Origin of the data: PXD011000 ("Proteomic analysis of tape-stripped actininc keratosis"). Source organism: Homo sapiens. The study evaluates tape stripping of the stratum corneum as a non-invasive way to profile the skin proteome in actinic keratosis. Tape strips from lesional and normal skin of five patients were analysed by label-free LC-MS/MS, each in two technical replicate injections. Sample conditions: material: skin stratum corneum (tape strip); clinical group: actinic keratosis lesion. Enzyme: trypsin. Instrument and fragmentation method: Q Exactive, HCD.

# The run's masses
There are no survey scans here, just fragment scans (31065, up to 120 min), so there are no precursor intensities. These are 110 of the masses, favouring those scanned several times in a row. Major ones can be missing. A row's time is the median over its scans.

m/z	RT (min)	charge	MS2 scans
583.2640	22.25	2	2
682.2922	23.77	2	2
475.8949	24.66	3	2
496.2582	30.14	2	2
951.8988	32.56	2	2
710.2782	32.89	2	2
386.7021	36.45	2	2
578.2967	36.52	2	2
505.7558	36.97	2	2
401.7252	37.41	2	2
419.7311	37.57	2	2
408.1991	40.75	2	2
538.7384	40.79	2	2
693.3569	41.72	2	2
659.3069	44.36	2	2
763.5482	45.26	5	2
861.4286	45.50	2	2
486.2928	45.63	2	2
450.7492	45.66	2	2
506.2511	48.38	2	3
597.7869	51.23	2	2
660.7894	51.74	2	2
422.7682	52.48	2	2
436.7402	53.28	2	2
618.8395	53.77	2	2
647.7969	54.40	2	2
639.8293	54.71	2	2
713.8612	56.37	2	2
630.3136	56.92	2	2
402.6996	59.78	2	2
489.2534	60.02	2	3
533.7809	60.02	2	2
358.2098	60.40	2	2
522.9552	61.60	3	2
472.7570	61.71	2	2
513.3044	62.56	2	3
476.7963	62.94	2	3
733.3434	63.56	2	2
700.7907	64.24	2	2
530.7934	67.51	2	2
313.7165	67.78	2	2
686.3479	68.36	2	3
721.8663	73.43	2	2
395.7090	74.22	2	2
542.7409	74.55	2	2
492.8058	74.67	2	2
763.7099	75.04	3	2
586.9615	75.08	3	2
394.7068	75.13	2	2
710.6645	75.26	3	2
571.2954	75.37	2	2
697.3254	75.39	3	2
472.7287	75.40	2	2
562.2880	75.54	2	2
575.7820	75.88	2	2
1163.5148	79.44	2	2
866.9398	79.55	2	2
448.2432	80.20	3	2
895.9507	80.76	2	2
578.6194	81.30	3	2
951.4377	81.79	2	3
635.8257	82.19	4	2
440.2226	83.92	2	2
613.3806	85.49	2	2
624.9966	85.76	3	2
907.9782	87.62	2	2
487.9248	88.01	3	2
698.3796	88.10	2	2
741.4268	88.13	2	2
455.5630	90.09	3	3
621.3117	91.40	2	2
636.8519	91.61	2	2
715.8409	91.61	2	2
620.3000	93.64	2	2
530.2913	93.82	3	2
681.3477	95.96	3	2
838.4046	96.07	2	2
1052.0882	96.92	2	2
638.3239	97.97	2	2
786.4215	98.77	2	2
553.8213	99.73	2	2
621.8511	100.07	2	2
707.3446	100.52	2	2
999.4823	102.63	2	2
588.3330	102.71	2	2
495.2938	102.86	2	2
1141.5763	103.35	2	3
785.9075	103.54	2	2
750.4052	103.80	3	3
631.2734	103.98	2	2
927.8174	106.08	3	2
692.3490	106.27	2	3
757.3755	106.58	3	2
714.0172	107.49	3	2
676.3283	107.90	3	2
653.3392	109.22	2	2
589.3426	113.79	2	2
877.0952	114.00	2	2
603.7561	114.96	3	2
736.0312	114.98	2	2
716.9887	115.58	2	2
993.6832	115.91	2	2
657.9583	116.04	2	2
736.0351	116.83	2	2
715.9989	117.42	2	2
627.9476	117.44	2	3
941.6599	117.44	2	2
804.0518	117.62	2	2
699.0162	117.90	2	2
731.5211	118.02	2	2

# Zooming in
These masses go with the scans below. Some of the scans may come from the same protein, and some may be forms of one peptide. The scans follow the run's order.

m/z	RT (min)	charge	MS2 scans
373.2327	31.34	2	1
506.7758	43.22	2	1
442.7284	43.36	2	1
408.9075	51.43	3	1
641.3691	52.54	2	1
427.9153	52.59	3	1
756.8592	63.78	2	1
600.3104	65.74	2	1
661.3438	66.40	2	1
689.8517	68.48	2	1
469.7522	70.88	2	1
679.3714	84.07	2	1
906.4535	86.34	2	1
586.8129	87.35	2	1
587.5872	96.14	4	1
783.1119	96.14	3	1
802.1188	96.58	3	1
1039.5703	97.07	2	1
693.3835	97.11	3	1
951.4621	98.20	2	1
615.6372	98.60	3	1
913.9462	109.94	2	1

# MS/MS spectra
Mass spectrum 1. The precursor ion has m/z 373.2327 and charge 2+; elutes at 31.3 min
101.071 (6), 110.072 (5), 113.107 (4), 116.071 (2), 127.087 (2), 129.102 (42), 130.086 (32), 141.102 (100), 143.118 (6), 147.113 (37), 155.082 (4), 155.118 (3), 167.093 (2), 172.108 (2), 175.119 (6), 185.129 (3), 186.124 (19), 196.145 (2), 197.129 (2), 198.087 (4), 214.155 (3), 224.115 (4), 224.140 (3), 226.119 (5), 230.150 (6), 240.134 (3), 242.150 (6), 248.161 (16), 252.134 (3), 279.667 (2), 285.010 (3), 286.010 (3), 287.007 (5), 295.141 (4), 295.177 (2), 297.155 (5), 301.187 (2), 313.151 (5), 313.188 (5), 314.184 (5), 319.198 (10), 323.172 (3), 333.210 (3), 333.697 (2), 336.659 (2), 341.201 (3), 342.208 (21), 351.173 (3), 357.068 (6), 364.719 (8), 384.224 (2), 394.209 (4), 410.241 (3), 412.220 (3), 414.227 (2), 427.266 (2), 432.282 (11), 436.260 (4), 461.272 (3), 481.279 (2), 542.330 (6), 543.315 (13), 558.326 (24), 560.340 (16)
Candidates:
- KGQVSVK (prob. 75%)
- GKQVSVK (prob. 10%)
- another sequence or form (prob. 15%)
These differ by one swap of neighbours.
From: Elafin (PI3, P19957), if the peptide is right
Fragment matches, assuming the first: 147.113 -> y1+, 333.210 -> y3+, 432.282 -> y4+, 560.340 -> y5+, 186.124 -> b2+, 314.184 -> b3+, 129.102 -> y1-H2O+, 130.086 -> y1-NH3+, 542.330 -> y5-H2O+, 543.315 -> y5-NH3+, 297.155 -> b3-NH3+, 364.719 -> precursor-NH3++, 101.071 -> immonium Q

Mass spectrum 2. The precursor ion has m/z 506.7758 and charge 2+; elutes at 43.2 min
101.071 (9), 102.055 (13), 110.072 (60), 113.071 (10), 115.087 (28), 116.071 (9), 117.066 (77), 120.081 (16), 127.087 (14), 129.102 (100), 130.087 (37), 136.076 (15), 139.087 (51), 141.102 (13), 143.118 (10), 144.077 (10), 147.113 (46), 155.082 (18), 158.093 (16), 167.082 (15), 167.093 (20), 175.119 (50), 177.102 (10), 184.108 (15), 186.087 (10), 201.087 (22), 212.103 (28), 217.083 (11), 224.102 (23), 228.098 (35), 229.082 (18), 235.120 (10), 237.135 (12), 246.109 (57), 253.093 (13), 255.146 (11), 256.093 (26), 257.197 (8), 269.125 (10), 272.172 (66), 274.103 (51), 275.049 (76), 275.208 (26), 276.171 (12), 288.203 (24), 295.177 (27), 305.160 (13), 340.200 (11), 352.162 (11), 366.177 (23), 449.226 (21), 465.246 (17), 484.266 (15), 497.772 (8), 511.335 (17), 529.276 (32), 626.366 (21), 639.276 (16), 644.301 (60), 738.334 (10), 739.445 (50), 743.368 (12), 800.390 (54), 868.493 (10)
Candidates:
- [Carbamidomethyl]-SEIDHVKK (prob. 85%)
- another sequence or form (prob. 15%)
From: Keratin, type II cytoskeletal 6A (KRT6A, P02538) (or a close relative)
Fragment matches: 147.113 -> y1+, 275.208 -> y2+, 511.335 -> y4+, 626.366 -> y5+, 739.445 -> y6+, 868.493 -> y7+, 274.103 -> b2+, 639.276 -> b5+, 738.334 -> b6+, 129.102 -> y1-H2O+, 130.087 -> y1-NH3+, 257.197 -> y2-H2O+, 256.093 -> b2-H2O+, 117.066 -> a1+, 246.109 -> a2+, 497.772 -> precursor-H2O++, 352.162 -> internal DHV, 366.177 -> internal IDH, 465.246 -> internal IDHV, 102.055 -> immonium E, 110.072 -> immonium H

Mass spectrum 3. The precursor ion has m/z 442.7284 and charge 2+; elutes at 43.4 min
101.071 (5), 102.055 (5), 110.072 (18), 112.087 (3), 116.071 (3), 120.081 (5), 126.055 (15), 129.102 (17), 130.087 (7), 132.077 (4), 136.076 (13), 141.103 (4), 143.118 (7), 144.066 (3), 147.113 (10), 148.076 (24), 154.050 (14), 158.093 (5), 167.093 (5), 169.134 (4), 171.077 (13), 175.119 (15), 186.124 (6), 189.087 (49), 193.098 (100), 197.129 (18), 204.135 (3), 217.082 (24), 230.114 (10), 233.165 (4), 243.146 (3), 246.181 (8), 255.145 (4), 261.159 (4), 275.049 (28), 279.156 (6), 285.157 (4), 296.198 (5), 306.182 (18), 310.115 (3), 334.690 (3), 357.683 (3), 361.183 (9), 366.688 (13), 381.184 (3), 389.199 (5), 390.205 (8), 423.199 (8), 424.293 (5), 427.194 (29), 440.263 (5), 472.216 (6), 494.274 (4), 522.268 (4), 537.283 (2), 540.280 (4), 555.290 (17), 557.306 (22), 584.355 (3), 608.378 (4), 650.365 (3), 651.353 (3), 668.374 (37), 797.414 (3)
Candidates:
- SEIDH[Carbamidomethyl]VK (prob. 75%)
- another sequence or form (prob. 25%)
From: Keratin, type II cytoskeletal 6A (KRT6A, P02538) (or a close relative), if the peptide is right
Fragment matches: 147.113 -> y1+, 246.181 -> y2+, 440.263 -> y3+, 555.290 -> y4+, 668.374 -> y5+, 334.690 -> y5++, 797.414 -> y6+, 217.082 -> b2+, 129.102 -> y1-H2O+, 130.087 -> y1-NH3+, 537.283 -> y4-H2O+, 650.365 -> y5-H2O+, 651.353 -> y5-NH3+, 390.205 -> y6-H2O++, 189.087 -> a2+, 423.199 -> internal IDH[Carbamidomethyl], 522.268 -> internal IDH[Carbamidomethyl]V, 102.055 -> immonium E, 110.072 -> immonium H

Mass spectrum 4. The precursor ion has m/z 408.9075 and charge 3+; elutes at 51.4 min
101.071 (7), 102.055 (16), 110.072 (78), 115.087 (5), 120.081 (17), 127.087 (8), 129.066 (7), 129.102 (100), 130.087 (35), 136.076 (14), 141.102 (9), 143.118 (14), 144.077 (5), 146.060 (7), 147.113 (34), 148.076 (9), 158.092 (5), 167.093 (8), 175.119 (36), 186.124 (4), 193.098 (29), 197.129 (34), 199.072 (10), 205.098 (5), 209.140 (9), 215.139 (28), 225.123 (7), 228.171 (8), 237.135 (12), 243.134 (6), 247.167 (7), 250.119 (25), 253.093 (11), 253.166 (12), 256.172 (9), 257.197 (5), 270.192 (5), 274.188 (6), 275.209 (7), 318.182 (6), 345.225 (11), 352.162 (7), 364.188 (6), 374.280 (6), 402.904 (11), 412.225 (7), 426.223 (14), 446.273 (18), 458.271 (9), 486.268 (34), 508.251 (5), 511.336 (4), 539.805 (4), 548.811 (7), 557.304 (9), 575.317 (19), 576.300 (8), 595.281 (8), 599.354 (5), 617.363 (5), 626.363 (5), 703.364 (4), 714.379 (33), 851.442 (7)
Relative to scan 2, the neutral mass is about 212.16 Da heavier. Shared peaks include that scan's y1+, y2+, y4+ and y5+. Moved by the same mass: scan 2's b2+ to 486.268 (b4+ here), b5+ to 851.442 (b7+ here).
Candidates:
- LRSEIDHVKK (prob. 99%)
From: Keratin, type II cytoskeletal 6A (KRT6A, P02538) (or a close relative)
Fragment matches: 147.113 -> y1+, 275.209 -> y2+, 374.280 -> y3+, 511.336 -> y4+, 256.172 -> y4++, 626.363 -> y5+, 270.192 -> b2+, 486.268 -> b4+, 599.354 -> b5+, 714.379 -> b6+, 851.442 -> b7+, 426.223 -> b7++, 539.805 -> b9++, 129.102 -> y1-H2O+, 130.087 -> y1-NH3+, 257.197 -> y2-H2O+, 253.166 -> b2-NH3+, 127.087 -> b2-NH3++, 458.271 -> a4+, 402.904 -> precursor-H2O+++, 352.162 -> internal DHV, 102.055 -> immonium E, 110.072 -> immonium H

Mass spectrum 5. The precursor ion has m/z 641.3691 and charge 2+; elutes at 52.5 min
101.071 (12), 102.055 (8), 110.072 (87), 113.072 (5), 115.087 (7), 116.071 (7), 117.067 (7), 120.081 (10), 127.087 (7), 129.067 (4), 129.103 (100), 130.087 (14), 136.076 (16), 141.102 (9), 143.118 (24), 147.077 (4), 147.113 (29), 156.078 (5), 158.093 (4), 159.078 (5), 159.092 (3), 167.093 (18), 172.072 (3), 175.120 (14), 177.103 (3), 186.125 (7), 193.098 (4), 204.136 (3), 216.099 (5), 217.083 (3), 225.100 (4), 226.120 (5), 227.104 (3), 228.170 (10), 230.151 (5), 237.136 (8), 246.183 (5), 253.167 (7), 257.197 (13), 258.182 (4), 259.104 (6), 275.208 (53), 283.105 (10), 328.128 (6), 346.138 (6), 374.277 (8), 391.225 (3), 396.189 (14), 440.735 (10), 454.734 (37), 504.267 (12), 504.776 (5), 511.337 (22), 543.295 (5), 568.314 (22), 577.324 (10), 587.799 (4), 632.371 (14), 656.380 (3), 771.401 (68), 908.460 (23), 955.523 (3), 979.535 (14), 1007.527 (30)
Compared with scan 4, the neutral mass is about 57.02 Da heavier. Recurring here: scan 4's y1+, y2+, y3+ and y4+. Shifted by that mass, divided by the ion's charge: that scan's b4+ to 543.295, b5+ to 656.380, b6+ to 771.401, b7+ to 908.460, b7++ to 454.734.
Candidates:
- [Carbamidomethyl]-LRSEIDHVKK (prob. 65%)
- another sequence or form (prob. 35%)
From: Keratin, type II cytoskeletal 6A (KRT6A, P02538) (or a close relative), if the peptide is right
Fragment matches: 147.113 -> y1+, 275.208 -> y2+, 374.277 -> y3+, 511.337 -> y4+, 955.523 -> y8+, 543.295 -> b4+, 656.380 -> b5+, 771.401 -> b6+, 908.460 -> b7+, 454.734 -> b7++, 1007.527 -> b8+, 504.267 -> b8++, 568.314 -> b9++, 129.103 -> y1-H2O+, 130.087 -> y1-NH3+, 257.197 -> y2-H2O+, 258.182 -> y2-NH3+, 143.118 -> a1+, 979.535 -> a8+, 217.083 -> internal SE, 228.170 -> internal VK, 237.136 -> internal HV, 102.055 -> immonium E, 110.072 -> immonium H

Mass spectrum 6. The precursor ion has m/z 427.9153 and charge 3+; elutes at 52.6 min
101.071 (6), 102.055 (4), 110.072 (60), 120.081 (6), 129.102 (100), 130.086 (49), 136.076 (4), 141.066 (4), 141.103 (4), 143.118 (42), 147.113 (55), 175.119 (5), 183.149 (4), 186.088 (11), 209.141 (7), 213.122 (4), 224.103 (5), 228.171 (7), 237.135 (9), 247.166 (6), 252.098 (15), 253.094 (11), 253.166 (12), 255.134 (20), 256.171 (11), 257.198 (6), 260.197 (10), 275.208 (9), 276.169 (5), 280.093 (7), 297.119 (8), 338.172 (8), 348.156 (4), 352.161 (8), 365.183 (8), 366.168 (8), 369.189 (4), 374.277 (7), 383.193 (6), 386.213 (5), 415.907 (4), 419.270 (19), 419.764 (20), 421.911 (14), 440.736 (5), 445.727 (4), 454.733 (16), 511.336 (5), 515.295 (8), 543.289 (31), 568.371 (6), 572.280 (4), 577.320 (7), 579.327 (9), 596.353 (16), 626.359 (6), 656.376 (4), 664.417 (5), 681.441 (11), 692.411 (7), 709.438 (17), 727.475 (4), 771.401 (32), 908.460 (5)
Candidates:
- LRSE[Carbamidomethyl]IDHVKK (prob. 35%)
- [Carbamidomethyl]-LRSEIDHVKK (prob. 25%)
- another sequence or form (prob. 40%)
The site of the modification is ambiguous.
From: Keratin, type II cytoskeletal 6A (KRT6A, P02538) (or a close relative), if the peptide is right
Fragment matches, assuming the first: 147.113 -> y1+, 275.208 -> y2+, 374.277 -> y3+, 511.336 -> y4+, 256.171 -> y4++, 626.359 -> y5+, 543.289 -> b4+, 656.376 -> b5+, 771.401 -> b6+, 908.460 -> b7+, 454.733 -> b7++, 129.102 -> y1-H2O+, 130.086 -> y1-NH3+, 257.198 -> y2-H2O+, 253.166 -> b2-NH3+, 445.727 -> b7-H2O++, 515.295 -> a4+, 421.911 -> precursor-H2O+++, 352.161 -> internal DHV, 110.072 -> immonium H

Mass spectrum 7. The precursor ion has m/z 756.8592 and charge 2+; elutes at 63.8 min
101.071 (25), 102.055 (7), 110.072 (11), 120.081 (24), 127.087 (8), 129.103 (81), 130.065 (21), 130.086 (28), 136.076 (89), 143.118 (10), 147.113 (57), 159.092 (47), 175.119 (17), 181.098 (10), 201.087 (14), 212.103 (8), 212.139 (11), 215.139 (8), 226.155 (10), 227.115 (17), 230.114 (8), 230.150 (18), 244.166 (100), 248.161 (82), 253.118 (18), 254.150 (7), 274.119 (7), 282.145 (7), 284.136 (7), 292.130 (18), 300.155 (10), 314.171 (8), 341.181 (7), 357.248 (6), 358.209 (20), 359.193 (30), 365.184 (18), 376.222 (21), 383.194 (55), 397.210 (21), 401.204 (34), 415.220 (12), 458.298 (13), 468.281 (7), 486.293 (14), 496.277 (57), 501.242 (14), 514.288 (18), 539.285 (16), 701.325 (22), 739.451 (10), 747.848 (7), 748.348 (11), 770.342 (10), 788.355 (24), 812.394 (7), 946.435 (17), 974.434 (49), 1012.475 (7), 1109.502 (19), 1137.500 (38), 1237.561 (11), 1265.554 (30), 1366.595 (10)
Candidates:
- [Carbamidomethyl]-SRAEAESWYQTK (prob. 50%)
- SRAE[Carbamidomethyl]AESWYQTK (prob. 15%)
- another sequence or form (prob. 35%)
The site of the modification is ambiguous.
From: Keratin, type II cytoskeletal 6A (KRT6A, P02538) (or a close relative), if the peptide is right
Fragment matches, assuming the first: 147.113 -> y1+, 248.161 -> y2+, 376.222 -> y3+, 539.285 -> y4+, 812.394 -> y6+, 1012.475 -> y8+, 501.242 -> b4+, 701.325 -> b6+, 788.355 -> b7+, 974.434 -> b8+, 1137.500 -> b9+, 1265.554 -> b10+, 1366.595 -> b11+, 129.103 -> y1-H2O+, 130.086 -> y1-NH3+, 230.150 -> y2-H2O+, 358.209 -> y3-H2O+, 359.193 -> y3-NH3+, 284.136 -> b2-NH3+, 770.342 -> b7-H2O+, 946.435 -> a8+, 1109.502 -> a9+, 1237.561 -> a10+, 747.848 -> precursor-H2O++, 748.348 -> precursor-NH3++, 201.087 -> internal AE, 212.103 -> internal QT-H2O, 230.114 -> internal QT, 274.119 -> internal SW, 292.130 -> internal YQ, 101.071 -> immonium Q, 102.055 -> immonium E, 136.076 -> immonium Y, 159.092 -> immonium W

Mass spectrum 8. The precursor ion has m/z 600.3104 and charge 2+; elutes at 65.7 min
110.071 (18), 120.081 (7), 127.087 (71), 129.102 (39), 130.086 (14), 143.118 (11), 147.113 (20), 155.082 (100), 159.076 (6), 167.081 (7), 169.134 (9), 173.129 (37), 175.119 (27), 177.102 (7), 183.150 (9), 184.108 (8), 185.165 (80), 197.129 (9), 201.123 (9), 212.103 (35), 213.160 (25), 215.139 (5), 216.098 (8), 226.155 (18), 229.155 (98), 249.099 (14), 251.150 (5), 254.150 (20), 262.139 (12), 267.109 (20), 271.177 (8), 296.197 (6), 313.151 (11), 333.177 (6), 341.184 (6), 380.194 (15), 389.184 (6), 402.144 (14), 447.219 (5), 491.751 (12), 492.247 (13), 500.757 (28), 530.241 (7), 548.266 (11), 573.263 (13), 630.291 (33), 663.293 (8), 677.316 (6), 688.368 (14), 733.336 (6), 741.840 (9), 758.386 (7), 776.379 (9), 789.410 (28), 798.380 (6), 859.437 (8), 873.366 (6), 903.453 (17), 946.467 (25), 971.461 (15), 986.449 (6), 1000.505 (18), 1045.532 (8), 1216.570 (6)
Candidates:
- GPVSTKPGSC[Carbamidomethyl]PI (prob. 99%)
From: Elafin (PI3, P19957)
Fragment matches: 229.155 -> y2+, 389.184 -> y3+, 630.291 -> y6+, 758.386 -> y7+, 859.437 -> y8+, 946.467 -> y9+, 1045.532 -> y10+, 155.082 -> b2+, 254.150 -> b3+, 341.184 -> b4+, 971.461 -> b10+, 127.087 -> a2+, 226.155 -> a3+, 402.144 -> internal PGSC[Carbamidomethyl]

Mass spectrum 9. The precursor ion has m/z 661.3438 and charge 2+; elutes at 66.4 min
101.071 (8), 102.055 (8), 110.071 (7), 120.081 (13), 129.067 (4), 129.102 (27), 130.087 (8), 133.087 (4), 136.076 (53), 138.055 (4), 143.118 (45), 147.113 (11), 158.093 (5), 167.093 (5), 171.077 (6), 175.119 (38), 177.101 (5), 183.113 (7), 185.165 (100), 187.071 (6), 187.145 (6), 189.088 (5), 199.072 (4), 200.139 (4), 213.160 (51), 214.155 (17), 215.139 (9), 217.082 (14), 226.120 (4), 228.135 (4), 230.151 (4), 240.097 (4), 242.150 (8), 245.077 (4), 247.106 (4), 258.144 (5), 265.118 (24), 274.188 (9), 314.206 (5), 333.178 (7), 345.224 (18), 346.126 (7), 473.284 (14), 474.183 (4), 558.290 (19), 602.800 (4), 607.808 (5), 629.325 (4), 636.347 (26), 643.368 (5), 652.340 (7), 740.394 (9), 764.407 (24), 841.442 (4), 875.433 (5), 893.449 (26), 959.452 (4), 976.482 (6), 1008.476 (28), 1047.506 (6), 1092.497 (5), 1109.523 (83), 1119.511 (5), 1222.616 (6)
Candidates:
- VLTDEQYQAVR (prob. 99%)
From: Apoptosis-associated speck-like protein containing a CARD (PYCARD, Q9ULZ3)
Fragment matches: 175.119 -> y1+, 274.188 -> y2+, 345.224 -> y3+, 473.284 -> y4+, 636.347 -> y5+, 764.407 -> y6+, 893.449 -> y7+, 1008.476 -> y8+, 1109.523 -> y9+, 1222.616 -> y10+, 213.160 -> b2+, 314.206 -> b3+, 158.093 -> y1-NH3+, 875.433 -> y7-H2O+, 1092.497 -> y9-NH3+, 602.800 -> y10-H2O++, 959.452 -> b8-H2O+, 185.165 -> a2+, 652.340 -> precursor-H2O++, 187.145 -> internal LT-CO, 189.088 -> internal TD-CO, 199.072 -> internal TD-H2O, 215.139 -> internal LT, 217.082 -> internal TD, 245.077 -> internal DE, 346.126 -> internal TDE, 474.183 -> internal TDEQ, 101.071 -> immonium Q, 102.055 -> immonium E, 136.076 -> immonium Y

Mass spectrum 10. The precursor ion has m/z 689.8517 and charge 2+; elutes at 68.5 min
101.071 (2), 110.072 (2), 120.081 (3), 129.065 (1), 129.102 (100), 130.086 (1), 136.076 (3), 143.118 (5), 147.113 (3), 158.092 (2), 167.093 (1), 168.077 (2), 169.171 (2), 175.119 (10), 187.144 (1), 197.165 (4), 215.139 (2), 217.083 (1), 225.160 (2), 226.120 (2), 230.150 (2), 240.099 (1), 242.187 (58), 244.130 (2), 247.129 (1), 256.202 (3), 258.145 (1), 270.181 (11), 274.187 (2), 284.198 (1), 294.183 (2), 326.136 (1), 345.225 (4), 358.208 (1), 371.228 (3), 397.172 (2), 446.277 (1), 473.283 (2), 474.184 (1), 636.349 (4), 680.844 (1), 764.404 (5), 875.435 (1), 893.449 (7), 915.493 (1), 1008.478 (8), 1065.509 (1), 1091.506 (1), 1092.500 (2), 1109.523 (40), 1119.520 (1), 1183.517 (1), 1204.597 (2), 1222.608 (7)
Relative to scan 9, the neutral mass is about 57.02 Da heavier. Shared peaks include scan 9's y3+, y4+, y5+, y6+, y7+, y8+, y9+ and y10+. Moved by the same mass: scan 9's b2+ to 270.181, b3+ to 371.228.
Candidates:
- [Carbamidomethyl]-VLTDEQYQAVR (prob. 80%)
- another sequence or form (prob. 20%)
From: Apoptosis-associated speck-like protein containing a CARD (PYCARD, Q9ULZ3), if the peptide is right
Fragment matches: 175.119 -> y1+, 274.187 -> y2+, 345.225 -> y3+, 473.283 -> y4+, 636.349 -> y5+, 764.404 -> y6+, 893.449 -> y7+, 1008.478 -> y8+, 1109.523 -> y9+, 1222.608 -> y10+, 270.181 -> b2+, 371.228 -> b3+, 1204.597 -> b10+, 158.092 -> y1-NH3+, 875.435 -> y7-H2O+, 1091.506 -> y9-H2O+, 1092.500 -> y9-NH3+, 129.102 -> a1+, 242.187 -> a2+, 680.844 -> precursor-H2O++, 187.144 -> internal LT-CO, 215.139 -> internal LT, 217.083 -> internal TD, 474.184 -> internal TDEQ, 101.071 -> immonium Q, 136.076 -> immonium Y

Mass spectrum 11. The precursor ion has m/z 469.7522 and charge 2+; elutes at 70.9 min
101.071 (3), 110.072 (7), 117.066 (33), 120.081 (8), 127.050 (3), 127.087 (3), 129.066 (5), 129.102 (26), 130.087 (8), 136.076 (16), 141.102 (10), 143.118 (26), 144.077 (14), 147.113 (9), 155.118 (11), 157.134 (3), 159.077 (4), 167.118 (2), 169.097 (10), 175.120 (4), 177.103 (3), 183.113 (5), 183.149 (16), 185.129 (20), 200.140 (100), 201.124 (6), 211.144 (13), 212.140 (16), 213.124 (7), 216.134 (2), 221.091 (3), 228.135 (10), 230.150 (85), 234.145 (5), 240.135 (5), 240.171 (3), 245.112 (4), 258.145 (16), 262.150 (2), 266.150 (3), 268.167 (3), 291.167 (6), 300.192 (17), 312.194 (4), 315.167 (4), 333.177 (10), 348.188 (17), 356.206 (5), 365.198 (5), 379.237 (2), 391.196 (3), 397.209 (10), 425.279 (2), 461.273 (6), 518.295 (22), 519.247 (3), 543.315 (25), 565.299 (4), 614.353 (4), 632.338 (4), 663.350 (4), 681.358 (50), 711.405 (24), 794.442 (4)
Candidates:
- [Carbamidomethyl]-SLYGLGGSK (prob. 85%)
- another sequence or form (prob. 15%)
From: Keratin, type II cytoskeletal 6A (KRT6A, P02538) (or a close relative)
Fragment matches: 147.113 -> y1+, 234.145 -> y2+, 291.167 -> y3+, 348.188 -> y4+, 461.273 -> y5+, 518.295 -> y6+, 681.358 -> y7+, 794.442 -> y8+, 258.145 -> b2+, 129.102 -> y1-H2O+, 130.087 -> y1-NH3+, 216.134 -> y2-H2O+, 663.350 -> y7-H2O+, 240.135 -> b2-H2O+, 117.066 -> a1+, 230.150 -> a2+, 228.135 -> internal GLG, 315.167 -> internal LGGS, 391.196 -> internal YGLG, 136.076 -> immonium Y

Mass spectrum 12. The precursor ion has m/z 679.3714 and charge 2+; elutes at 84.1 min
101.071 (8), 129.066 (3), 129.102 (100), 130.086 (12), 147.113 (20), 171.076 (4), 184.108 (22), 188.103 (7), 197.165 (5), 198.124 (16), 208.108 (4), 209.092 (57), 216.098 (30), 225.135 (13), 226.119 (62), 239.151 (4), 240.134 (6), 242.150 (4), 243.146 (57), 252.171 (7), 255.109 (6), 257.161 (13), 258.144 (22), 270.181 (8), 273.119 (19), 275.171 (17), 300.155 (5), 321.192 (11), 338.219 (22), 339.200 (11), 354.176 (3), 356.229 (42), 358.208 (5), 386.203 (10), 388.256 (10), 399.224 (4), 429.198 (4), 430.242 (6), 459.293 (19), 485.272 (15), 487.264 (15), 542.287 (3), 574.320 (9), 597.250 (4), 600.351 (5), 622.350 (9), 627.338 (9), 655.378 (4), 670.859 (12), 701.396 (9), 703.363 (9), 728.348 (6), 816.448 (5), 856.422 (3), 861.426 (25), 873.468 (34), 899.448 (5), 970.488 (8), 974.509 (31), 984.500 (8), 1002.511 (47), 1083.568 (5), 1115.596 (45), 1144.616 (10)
Candidates:
- NKLEGLEDALQK (prob. 99%)
From: Keratin, type II cytoskeletal 6A (KRT6A, P02538) (or a close relative)
Fragment matches: 147.113 -> y1+, 275.171 -> y2+, 388.256 -> y3+, 459.293 -> y4+, 574.320 -> y5+, 703.363 -> y6+, 816.448 -> y7+, 873.468 -> y8+, 1002.511 -> y9+, 1115.596 -> y10+, 622.350 -> y11++, 243.146 -> b2+, 356.229 -> b3+, 485.272 -> b4+, 655.378 -> b6+, 899.448 -> b8+, 970.488 -> b9+, 1083.568 -> b10+, 129.102 -> y1-H2O+, 130.086 -> y1-NH3+, 257.161 -> y2-H2O+, 258.144 -> y2-NH3+, 984.500 -> y9-H2O+, 225.135 -> b2-H2O+, 226.119 -> b2-NH3+, 338.219 -> b3-H2O+, 339.200 -> b3-NH3+, 670.859 -> precursor-NH3++, 242.150 -> internal LQ, 300.155 -> internal LEG, 429.198 -> internal EGLE, 101.071 -> immonium Q
Probable co-eluting peptide: NTGIIC[Carbamidomethyl]TIGPASR/2 at m/z 680.36, with 216.098 -> b2+, 273.119 -> b3+, 386.203 -> b4+, 430.242 -> y4+, 487.264 -> y5+, 600.351 -> y6+, 701.396 -> y7+, 861.426 -> y8+, 974.509 -> y9+, 1144.616 -> y11+

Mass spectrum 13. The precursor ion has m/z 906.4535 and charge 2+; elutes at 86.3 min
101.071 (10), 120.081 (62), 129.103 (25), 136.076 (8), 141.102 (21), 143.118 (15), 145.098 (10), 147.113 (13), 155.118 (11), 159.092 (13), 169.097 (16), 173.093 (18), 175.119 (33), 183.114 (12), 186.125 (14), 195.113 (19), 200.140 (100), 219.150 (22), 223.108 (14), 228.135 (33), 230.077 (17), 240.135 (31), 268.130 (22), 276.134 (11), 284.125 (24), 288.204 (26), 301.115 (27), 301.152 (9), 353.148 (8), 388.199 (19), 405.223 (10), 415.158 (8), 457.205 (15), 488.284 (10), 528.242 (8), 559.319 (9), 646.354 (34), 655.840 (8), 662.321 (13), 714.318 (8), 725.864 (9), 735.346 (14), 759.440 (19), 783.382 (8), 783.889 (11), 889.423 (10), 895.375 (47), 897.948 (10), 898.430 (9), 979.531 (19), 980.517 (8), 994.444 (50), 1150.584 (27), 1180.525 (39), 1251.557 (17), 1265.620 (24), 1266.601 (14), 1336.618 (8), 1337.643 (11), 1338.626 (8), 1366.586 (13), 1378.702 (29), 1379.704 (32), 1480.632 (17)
Candidates:
- VFDK[Carbamidomethyl]DGNGYISAAELR (prob. 45%)
- [Carbamidomethyl]-VFDKDGNGYISAAELR (prob. 20%)
- VFD[Carbamidomethyl]KDGNGYISAAELR (prob. 10%)
- another sequence or form (prob. 25%)
The site of the modification is ambiguous.
From: Calmodulin-1 (CALM1, P0DP23), if the peptide is right
Fragment matches, assuming the first: 175.119 -> y1+, 288.204 -> y2+, 488.284 -> y4+, 559.319 -> y5+, 646.354 -> y6+, 759.440 -> y7+, 979.531 -> y9+, 1150.584 -> y11+, 1265.620 -> y12+, 725.864 -> y13++, 783.382 -> y14++, 662.321 -> b5+, 219.150 -> a2+, 897.948 -> precursor-NH3++, 120.081 -> immonium F, 136.076 -> immonium Y, 783.889 -> y14++ 13C

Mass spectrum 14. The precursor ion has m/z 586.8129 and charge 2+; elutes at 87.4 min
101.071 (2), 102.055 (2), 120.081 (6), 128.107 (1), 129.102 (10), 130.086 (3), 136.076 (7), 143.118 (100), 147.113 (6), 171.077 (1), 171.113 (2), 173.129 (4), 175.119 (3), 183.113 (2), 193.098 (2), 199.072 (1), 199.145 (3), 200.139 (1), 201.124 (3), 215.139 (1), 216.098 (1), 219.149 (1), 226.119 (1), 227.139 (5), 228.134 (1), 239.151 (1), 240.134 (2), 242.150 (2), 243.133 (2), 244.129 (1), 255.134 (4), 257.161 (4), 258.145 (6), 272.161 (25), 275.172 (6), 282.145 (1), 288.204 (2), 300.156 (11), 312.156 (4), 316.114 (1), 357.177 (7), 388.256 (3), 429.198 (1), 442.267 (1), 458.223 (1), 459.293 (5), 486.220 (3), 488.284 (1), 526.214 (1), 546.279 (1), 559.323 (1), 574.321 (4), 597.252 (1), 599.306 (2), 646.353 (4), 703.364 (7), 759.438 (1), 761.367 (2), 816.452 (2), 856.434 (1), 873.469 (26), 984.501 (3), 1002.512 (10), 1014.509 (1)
Against scan 12, this peptide measures about 185.12 Da lighter. Recurring here: scan 12's y2+, y3+, y4+, y5+, y6+, y7+, y8+ and y9+. Shifted by that mass: that scan's b3+ to 171.113 (b1+ here), b4+ to 300.156 (b2+ here).
Candidates:
- [Carbamidomethyl]-LEGLEDALQK (prob. 85%)
- another sequence or form (prob. 15%)
From: Keratin, type II cytoskeletal 6A (KRT6A, P02538) (or a close relative)
Fragment matches: 147.113 -> y1+, 275.172 -> y2+, 388.256 -> y3+, 459.293 -> y4+, 574.321 -> y5+, 703.364 -> y6+, 816.452 -> y7+, 873.469 -> y8+, 1002.512 -> y9+, 171.113 -> b1+, 300.156 -> b2+, 357.177 -> b3+, 599.306 -> b5+, 129.102 -> y1-H2O+, 130.086 -> y1-NH3+, 257.161 -> y2-H2O+, 258.145 -> y2-NH3+, 442.267 -> y4-NH3+, 984.501 -> y9-H2O+, 282.145 -> b2-H2O+, 143.118 -> a1+, 272.161 -> a2+, 215.139 -> internal LE-CO, 242.150 -> internal LQ, 243.133 -> internal LE, 316.114 -> internal EDA, 429.198 -> internal EGLE, 101.071 -> immonium Q, 102.055 -> immonium E

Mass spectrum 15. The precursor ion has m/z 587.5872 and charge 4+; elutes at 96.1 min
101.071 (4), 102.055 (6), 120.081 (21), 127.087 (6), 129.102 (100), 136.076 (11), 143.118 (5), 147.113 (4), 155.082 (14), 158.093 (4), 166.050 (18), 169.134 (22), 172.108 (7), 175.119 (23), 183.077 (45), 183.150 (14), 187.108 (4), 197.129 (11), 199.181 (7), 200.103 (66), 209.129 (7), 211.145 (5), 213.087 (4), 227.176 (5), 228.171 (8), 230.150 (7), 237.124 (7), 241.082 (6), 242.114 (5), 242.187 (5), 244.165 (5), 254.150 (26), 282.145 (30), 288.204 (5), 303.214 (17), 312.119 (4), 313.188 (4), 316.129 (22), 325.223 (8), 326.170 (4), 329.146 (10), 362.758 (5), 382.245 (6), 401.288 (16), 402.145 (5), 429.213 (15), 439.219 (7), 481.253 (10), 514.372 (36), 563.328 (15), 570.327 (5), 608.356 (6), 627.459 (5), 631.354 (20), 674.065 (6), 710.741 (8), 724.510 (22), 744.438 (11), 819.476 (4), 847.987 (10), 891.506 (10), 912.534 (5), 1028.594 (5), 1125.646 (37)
Candidates:
- AQEPVKGPVSTKPGSC[Carbamidomethyl]PIILIR (prob. 99%)
From: Elafin (PI3, P19957)
Fragment matches: 175.119 -> y1+, 288.204 -> y2+, 401.288 -> y3+, 514.372 -> y4+, 627.459 -> y5+, 724.510 -> y6+, 362.758 -> y6++, 1028.594 -> y9+, 1125.646 -> y10+, 563.328 -> y10++, 819.476 -> y15++, 847.987 -> y16++, 608.356 -> y17+++, 200.103 -> b2+, 329.146 -> b3+, 158.093 -> y1-NH3+, 183.077 -> b2-NH3+, 312.119 -> b3-NH3+, 172.108 -> a2+, 242.114 -> internal PGS, 254.150 -> internal GPV, 325.223 -> internal PVK, 326.170 -> internal EPV, 382.245 -> internal PVKG, 402.145 -> internal PGSC[Carbamidomethyl], 101.071 -> immonium Q, 102.055 -> immonium E

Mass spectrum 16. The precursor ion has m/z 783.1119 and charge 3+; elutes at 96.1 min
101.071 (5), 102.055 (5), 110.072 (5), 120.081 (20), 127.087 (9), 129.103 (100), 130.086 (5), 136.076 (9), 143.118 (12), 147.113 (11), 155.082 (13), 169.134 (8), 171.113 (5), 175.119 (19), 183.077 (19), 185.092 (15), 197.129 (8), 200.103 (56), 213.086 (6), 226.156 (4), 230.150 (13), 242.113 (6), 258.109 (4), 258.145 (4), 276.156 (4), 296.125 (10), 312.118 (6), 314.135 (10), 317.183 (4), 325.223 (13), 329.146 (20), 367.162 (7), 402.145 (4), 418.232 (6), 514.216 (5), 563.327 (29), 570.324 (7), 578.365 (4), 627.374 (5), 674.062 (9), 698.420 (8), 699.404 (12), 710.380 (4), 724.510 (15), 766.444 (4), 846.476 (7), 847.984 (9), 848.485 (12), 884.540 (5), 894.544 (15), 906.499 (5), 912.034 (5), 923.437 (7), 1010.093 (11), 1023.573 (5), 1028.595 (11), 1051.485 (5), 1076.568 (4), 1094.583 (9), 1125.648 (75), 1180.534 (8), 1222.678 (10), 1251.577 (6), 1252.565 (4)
Same neutral mass as scan 15, in a different charge state and at about the same time. Recurring here: scan 15's b2+, b3+, y1+, y6+, y9+, y10+, y10++ and y16++.
Candidates:
- AQEPVKGPVSTKPGSC[Carbamidomethyl]PIILIR (prob. 99%)
From: Elafin (PI3, P19957)
Fragment matches: 175.119 -> y1+, 724.510 -> y6+, 884.540 -> y7+, 1028.595 -> y9+, 1125.648 -> y10+, 563.327 -> y10++, 627.374 -> y11++, 847.984 -> y16++, 912.034 -> y17++, 1010.093 -> y19++, 200.103 -> b2+, 329.146 -> b3+, 710.380 -> b7+, 906.499 -> b9+, 1094.583 -> b11+, 1222.678 -> b12+, 183.077 -> b2-NH3+, 312.118 -> b3-NH3+, 1076.568 -> b11-H2O+, 127.087 -> internal GP-CO, 155.082 -> internal GP, 169.134 -> internal PV-CO, 197.129 -> internal PV, 226.156 -> internal KP, 230.150 -> internal TK, 242.113 -> internal PGS, 258.109 -> internal QE, 317.183 -> internal STK, 325.223 -> internal PVK, 402.145 -> internal PGSC[Carbamidomethyl], 578.365 -> internal PVKGPV, 101.071 -> immonium Q, 102.055 -> immonium E, 848.485 -> y16++ 13C

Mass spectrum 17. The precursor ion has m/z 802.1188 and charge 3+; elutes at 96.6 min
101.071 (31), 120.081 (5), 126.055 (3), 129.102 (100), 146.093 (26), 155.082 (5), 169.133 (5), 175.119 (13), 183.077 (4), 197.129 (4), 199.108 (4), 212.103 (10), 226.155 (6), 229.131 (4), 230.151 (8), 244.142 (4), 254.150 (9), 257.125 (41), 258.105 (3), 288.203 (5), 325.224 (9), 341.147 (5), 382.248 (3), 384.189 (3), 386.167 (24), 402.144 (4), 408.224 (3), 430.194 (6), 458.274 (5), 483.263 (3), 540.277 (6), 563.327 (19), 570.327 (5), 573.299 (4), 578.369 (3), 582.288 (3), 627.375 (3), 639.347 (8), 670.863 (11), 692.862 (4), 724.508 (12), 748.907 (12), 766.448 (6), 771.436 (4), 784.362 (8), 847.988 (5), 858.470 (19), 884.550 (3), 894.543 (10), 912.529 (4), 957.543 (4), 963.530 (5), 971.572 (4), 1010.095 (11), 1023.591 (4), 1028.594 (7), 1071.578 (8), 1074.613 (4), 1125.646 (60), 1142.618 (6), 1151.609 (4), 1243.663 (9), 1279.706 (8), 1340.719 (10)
Compared with scan 15, this peptide measures about 57.01 Da heavier. The peaks in common include that scan's y1+, y2+, y6+, y9+, y10+, y10++ and y16++. Shifted by that mass: scan 15's b2+ to 257.125, b3+ to 386.167.
Candidates:
- [Carbamidomethyl]-AQEPVKGPVSTKPGSC[Carbamidomethyl]PIILIR (prob. 65%)
- another sequence or form (prob. 35%)
From: Elafin (PI3, P19957), if the peptide is right
Fragment matches: 175.119 -> y1+, 288.203 -> y2+, 724.508 -> y6+, 971.572 -> y8+, 1028.594 -> y9+, 1125.646 -> y10+, 563.327 -> y10++, 627.375 -> y11++, 847.988 -> y16++, 1010.095 -> y19++, 1074.613 -> y20++, 257.125 -> b2+, 386.167 -> b3+, 582.288 -> b5+, 963.530 -> b9+, 1151.609 -> b11+, 1279.706 -> b12+, 101.071 -> a1+, 229.131 -> a2+, 155.082 -> internal GP, 169.133 -> internal PV-CO, 197.129 -> internal PV, 226.155 -> internal KP, 230.151 -> internal TK, 254.150 -> internal GPV, 325.224 -> internal PVK, 382.248 -> internal PVKG, 402.144 -> internal PGSC[Carbamidomethyl], 578.369 -> internal PVKGPV

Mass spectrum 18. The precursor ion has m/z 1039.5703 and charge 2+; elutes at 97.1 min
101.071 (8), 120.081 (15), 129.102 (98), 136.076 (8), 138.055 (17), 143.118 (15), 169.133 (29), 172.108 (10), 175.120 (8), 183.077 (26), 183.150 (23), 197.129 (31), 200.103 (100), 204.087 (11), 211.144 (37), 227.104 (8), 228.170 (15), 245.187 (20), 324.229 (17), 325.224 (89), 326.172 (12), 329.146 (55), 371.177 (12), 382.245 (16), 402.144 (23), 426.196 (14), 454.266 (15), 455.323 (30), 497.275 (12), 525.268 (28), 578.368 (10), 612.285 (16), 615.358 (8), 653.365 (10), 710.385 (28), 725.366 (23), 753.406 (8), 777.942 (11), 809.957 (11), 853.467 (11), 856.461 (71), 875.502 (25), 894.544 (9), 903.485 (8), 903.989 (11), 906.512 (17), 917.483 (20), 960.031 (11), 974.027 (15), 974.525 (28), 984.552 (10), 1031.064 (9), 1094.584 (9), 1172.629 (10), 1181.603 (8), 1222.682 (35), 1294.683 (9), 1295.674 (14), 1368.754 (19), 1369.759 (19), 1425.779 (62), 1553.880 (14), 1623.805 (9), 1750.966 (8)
Against scan 16, the neutral mass is about 269.19 Da lighter. Recurring here: that scan's b2+, b3+, b7+, b9+, b11+ and b12+. Shifted by that mass, divided by the ion's charge: that scan's y6+ to 455.323 (y4+ here), y7+ to 615.358 (y5+ here), y10+ to 856.461 (y8+ here), y19++ to 875.502 (y17++ here).
Candidates:
- AQEPVKGPVSTKPGSC[Carbamidomethyl]PIIL (prob. 99%)
From: Elafin (PI3, P19957)
Fragment matches: 245.187 -> y2+, 455.323 -> y4+, 615.358 -> y5+, 856.461 -> y8+, 984.552 -> y9+, 1172.629 -> y11+, 1368.754 -> y13+, 1425.779 -> y14+, 1553.880 -> y15+, 875.502 -> y17++, 200.103 -> b2+, 329.146 -> b3+, 426.196 -> b4+, 525.268 -> b5+, 653.365 -> b6+, 710.385 -> b7+, 906.512 -> b9+, 497.275 -> b10++, 1094.584 -> b11+, 1222.682 -> b12+, 1623.805 -> b16+, 917.483 -> b18++, 974.027 -> b19++, 183.077 -> b2-NH3+, 172.108 -> a2+, 1031.064 -> precursor-NH3++, 169.133 -> internal PV-CO, 183.150 -> internal PI-CO, 197.129 -> internal PV, 211.144 -> internal PI, 227.104 -> internal EP, 228.170 -> internal VK, 324.229 -> internal PII, 325.224 -> internal PVK, 326.172 -> internal EPV, 371.177 -> internal C[Carbamidomethyl]PI, 382.245 -> internal PVKG, 402.144 -> internal PGSC[Carbamidomethyl], 454.266 -> internal EPVK, 578.368 -> internal PVKGPV, 612.285 -> internal PGSC[Carbamidomethyl]PI, 101.071 -> immonium Q, 974.525 -> b19++ 13C, 1369.759 -> y13+ 13C

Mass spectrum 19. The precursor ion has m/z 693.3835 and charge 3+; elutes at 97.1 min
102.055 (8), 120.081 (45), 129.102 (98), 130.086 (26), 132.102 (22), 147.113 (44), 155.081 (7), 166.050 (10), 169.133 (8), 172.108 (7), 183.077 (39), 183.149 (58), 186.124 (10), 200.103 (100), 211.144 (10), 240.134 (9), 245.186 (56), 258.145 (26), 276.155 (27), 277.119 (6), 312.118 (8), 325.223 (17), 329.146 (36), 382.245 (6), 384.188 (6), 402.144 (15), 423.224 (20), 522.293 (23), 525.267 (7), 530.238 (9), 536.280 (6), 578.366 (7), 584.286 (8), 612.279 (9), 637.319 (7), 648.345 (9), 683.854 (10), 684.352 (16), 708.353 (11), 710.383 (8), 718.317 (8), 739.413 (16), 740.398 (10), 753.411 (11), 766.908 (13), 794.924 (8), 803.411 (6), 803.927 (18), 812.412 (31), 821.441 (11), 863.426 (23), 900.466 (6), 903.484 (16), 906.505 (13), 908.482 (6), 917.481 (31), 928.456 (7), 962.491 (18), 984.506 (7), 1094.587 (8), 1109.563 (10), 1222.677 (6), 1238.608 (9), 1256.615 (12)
Same neutral mass as scan 18, in a different charge state and at about the same time. The peaks in common include scan 18's b3+, b5+, b7+, b9+, b11+, b12+, b18++ and y2+.
Candidates:
- AQEPVKGPVSTKPGSC[Carbamidomethyl]PIIL (prob. 99%)
From: Elafin (PI3, P19957)
Fragment matches: 132.102 -> y1+, 245.186 -> y2+, 200.103 -> b2+, 329.146 -> b3+, 525.267 -> b5+, 710.383 -> b7+, 906.505 -> b9+, 1094.587 -> b11+, 1222.677 -> b12+, 812.412 -> b16++, 917.481 -> b18++, 183.077 -> b2-NH3+, 312.118 -> b3-NH3+, 803.411 -> b16-H2O++, 908.482 -> b18-H2O++, 172.108 -> a2+, 325.223 -> internal PVK, 382.245 -> internal PVKG, 402.144 -> internal PGSC[Carbamidomethyl], 578.366 -> internal PVKGPV, 612.279 -> internal PGSC[Carbamidomethyl]PI, 102.055 -> immonium E

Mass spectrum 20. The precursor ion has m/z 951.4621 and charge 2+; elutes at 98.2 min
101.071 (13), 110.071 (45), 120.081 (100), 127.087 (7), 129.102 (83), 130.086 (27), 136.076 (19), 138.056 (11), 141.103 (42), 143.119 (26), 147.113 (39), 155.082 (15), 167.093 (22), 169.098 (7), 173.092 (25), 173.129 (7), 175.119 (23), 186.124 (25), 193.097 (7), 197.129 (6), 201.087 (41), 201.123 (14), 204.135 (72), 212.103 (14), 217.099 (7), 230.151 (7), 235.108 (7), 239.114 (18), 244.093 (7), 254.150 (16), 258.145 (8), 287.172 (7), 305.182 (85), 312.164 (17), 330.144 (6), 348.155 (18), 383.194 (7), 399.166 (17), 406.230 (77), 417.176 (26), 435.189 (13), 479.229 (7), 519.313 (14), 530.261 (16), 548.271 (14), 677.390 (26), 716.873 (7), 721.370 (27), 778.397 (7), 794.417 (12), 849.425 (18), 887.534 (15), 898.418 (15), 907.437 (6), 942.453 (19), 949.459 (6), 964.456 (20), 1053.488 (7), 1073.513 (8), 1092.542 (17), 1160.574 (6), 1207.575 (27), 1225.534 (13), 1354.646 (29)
Candidates: unknown

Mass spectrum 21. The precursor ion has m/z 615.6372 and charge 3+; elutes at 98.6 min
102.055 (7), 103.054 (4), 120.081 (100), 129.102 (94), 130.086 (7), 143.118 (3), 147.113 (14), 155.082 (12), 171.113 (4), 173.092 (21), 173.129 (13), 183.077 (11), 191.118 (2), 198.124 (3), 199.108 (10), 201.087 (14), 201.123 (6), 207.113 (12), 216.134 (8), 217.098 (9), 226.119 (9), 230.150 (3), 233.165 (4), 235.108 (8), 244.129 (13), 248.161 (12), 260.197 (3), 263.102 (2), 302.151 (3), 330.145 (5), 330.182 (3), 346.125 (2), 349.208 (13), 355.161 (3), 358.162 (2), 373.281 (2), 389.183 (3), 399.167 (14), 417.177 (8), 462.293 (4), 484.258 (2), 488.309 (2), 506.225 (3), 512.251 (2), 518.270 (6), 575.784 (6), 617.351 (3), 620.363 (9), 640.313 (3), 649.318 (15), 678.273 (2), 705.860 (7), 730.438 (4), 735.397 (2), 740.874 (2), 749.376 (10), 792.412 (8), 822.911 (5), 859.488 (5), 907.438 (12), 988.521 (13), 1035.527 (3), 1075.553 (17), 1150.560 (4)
Candidates:
- EAFSLFDKDGDGTITTK (prob. 99%)
From: Calmodulin-1 (CALM1, P0DP23)
Fragment matches: 147.113 -> y1+, 248.161 -> y2+, 349.208 -> y3+, 462.293 -> y4+, 620.363 -> y6+, 792.412 -> y8+, 907.438 -> y9+, 1035.527 -> y10+, 518.270 -> y10++, 1150.560 -> y11+, 575.784 -> y11++, 649.318 -> y12++, 705.860 -> y13++, 749.376 -> y14++, 822.911 -> y15++, 201.087 -> b2+, 129.102 -> y1-H2O+, 130.086 -> y1-NH3+, 230.150 -> y2-H2O+, 640.313 -> y12-H2O++, 183.077 -> b2-H2O+, 330.145 -> b3-H2O+, 417.177 -> b4-H2O+, 102.055 -> a1+, 173.092 -> a2+, 173.129 -> internal SL-CO, 201.123 -> internal SL, 207.113 -> internal FS-CO, 216.134 -> internal DK-CO, 217.098 -> internal FS-H2O, 235.108 -> internal FS, 244.129 -> internal DK, 263.102 -> internal FD, 506.225 -> internal FDKD, 120.081 -> immonium F

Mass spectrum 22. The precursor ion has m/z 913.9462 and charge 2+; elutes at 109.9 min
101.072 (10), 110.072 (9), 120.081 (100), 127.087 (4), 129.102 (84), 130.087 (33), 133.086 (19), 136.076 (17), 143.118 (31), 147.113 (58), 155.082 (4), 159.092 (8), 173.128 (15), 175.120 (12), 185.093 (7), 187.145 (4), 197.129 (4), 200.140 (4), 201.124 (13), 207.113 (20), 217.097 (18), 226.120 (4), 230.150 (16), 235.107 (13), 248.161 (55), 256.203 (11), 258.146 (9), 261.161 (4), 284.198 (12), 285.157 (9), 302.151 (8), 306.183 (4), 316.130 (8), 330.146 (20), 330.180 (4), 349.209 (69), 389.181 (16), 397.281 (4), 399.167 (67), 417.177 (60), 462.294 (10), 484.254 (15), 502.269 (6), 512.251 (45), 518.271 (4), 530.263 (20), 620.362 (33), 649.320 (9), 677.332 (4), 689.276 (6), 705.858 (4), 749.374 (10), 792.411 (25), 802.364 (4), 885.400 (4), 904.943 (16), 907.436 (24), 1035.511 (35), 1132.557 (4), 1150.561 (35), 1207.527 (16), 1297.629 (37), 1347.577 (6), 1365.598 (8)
Against scan 21, the neutral mass is about 18.01 Da lighter. Recurring here: that scan's y6+, y8+, y9+, y10++, y11+, y12++, y13++ and y14++.
Candidates:
- E[Dehydrated]AFSLFDKDGDGTITTK (prob. 80%)
- EAFS[Dehydrated]LFDKDGDGTITTK (prob. 5%)
- another sequence or form (prob. 15%)
The site of the modification is ambiguous.
From: Calmodulin-1 (CALM1, P0DP23)
Fragment matches, assuming the first: 147.113 -> y1+, 248.161 -> y2+, 349.209 -> y3+, 462.294 -> y4+, 620.362 -> y6+, 792.411 -> y8+, 907.436 -> y9+, 518.271 -> y10++, 1150.561 -> y11+, 1297.629 -> y12+, 649.320 -> y12++, 705.858 -> y13++, 749.374 -> y14++, 330.146 -> b3+, 417.177 -> b4+, 530.263 -> b5+, 677.332 -> b6+, 1207.527 -> b11+, 1365.598 -> b13+, 129.102 -> y1-H2O+, 130.087 -> y1-NH3+, 230.150 -> y2-H2O+, 1132.557 -> y11-H2O+, 399.167 -> b4-H2O+, 512.251 -> b5-H2O+, 1347.577 -> b13-H2O+, 155.082 -> a2+, 302.151 -> a3+, 389.181 -> a4+, 502.269 -> a5+, 904.943 -> precursor-H2O++, 173.128 -> internal SL-CO, 201.124 -> internal SL, 207.113 -> internal FS-CO, 217.097 -> internal FS-H2O, 235.107 -> internal FS, 261.161 -> internal LF, 120.081 -> immonium F

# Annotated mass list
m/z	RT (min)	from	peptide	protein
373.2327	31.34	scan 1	KGQVSVK (uncertain)	PI3, if the peptide is right
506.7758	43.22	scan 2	[Carbamidomethyl]-SEIDHVKK	KRT6A (or a close relative)
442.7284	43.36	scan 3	SEIDH[Carbamidomethyl]VK (uncertain)	KRT6A (or a close relative), if the peptide is right
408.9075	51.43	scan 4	LRSEIDHVKK	KRT6A (or a close relative)
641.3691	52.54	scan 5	[Carbamidomethyl]-LRSEIDHVKK (uncertain)	KRT6A (or a close relative), if the peptide is right
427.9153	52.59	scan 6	LRSE[Carbamidomethyl]IDHVKK (only a guess)	KRT6A (or a close relative), if the peptide is right
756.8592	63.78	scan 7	[Carbamidomethyl]-SRAEAESWYQTK (uncertain)	KRT6A (or a close relative), if the peptide is right
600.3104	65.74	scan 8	GPVSTKPGSC[Carbamidomethyl]PI	PI3
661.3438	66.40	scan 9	VLTDEQYQAVR	PYCARD
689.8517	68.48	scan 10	[Carbamidomethyl]-VLTDEQYQAVR (uncertain)	PYCARD, if the peptide is right
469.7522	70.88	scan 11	[Carbamidomethyl]-SLYGLGGSK	KRT6A (or a close relative)
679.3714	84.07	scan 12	NKLEGLEDALQK	KRT6A (or a close relative)
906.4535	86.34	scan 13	VFDK[Carbamidomethyl]DGNGYISAAELR (only a guess)	CALM1, if the peptide is right
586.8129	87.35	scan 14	[Carbamidomethyl]-LEGLEDALQK	KRT6A (or a close relative)
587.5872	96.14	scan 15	AQEPVKGPVSTKPGSC[Carbamidomethyl]PIILIR	PI3
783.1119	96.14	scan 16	AQEPVKGPVSTKPGSC[Carbamidomethyl]PIILIR	PI3
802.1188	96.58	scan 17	[Carbamidomethyl]-AQEPVKGPVSTKPGSC[Carbamidomethyl]PIILIR (uncertain)	PI3, if the peptide is right
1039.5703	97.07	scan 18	AQEPVKGPVSTKPGSC[Carbamidomethyl]PIIL	PI3
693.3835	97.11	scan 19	AQEPVKGPVSTKPGSC[Carbamidomethyl]PIIL	PI3
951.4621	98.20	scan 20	no label	-
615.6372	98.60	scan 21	EAFSLFDKDGDGTITTK	CALM1
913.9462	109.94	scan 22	E[Dehydrated]AFSLFDKDGDGTITTK (site uncertain)	CALM1

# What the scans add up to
- Scans 2, 4, 11, 12 and 14: 5 peptides of Keratin, type II cytoskeletal 6A (KRT6A, P02538). These scans cover residues 60-68, 391-400 and 425-436 of its 564 residues. Each could also come from a close relative. Scans 3, 5, 6 and 7 may belong here too.
- Scans 8, 15, 16, 18 and 19: 3 peptides of Elafin (PI3, P19957). These scans cover residues 61-82 of its 117 residues. Scans 1 and 17 may belong here too.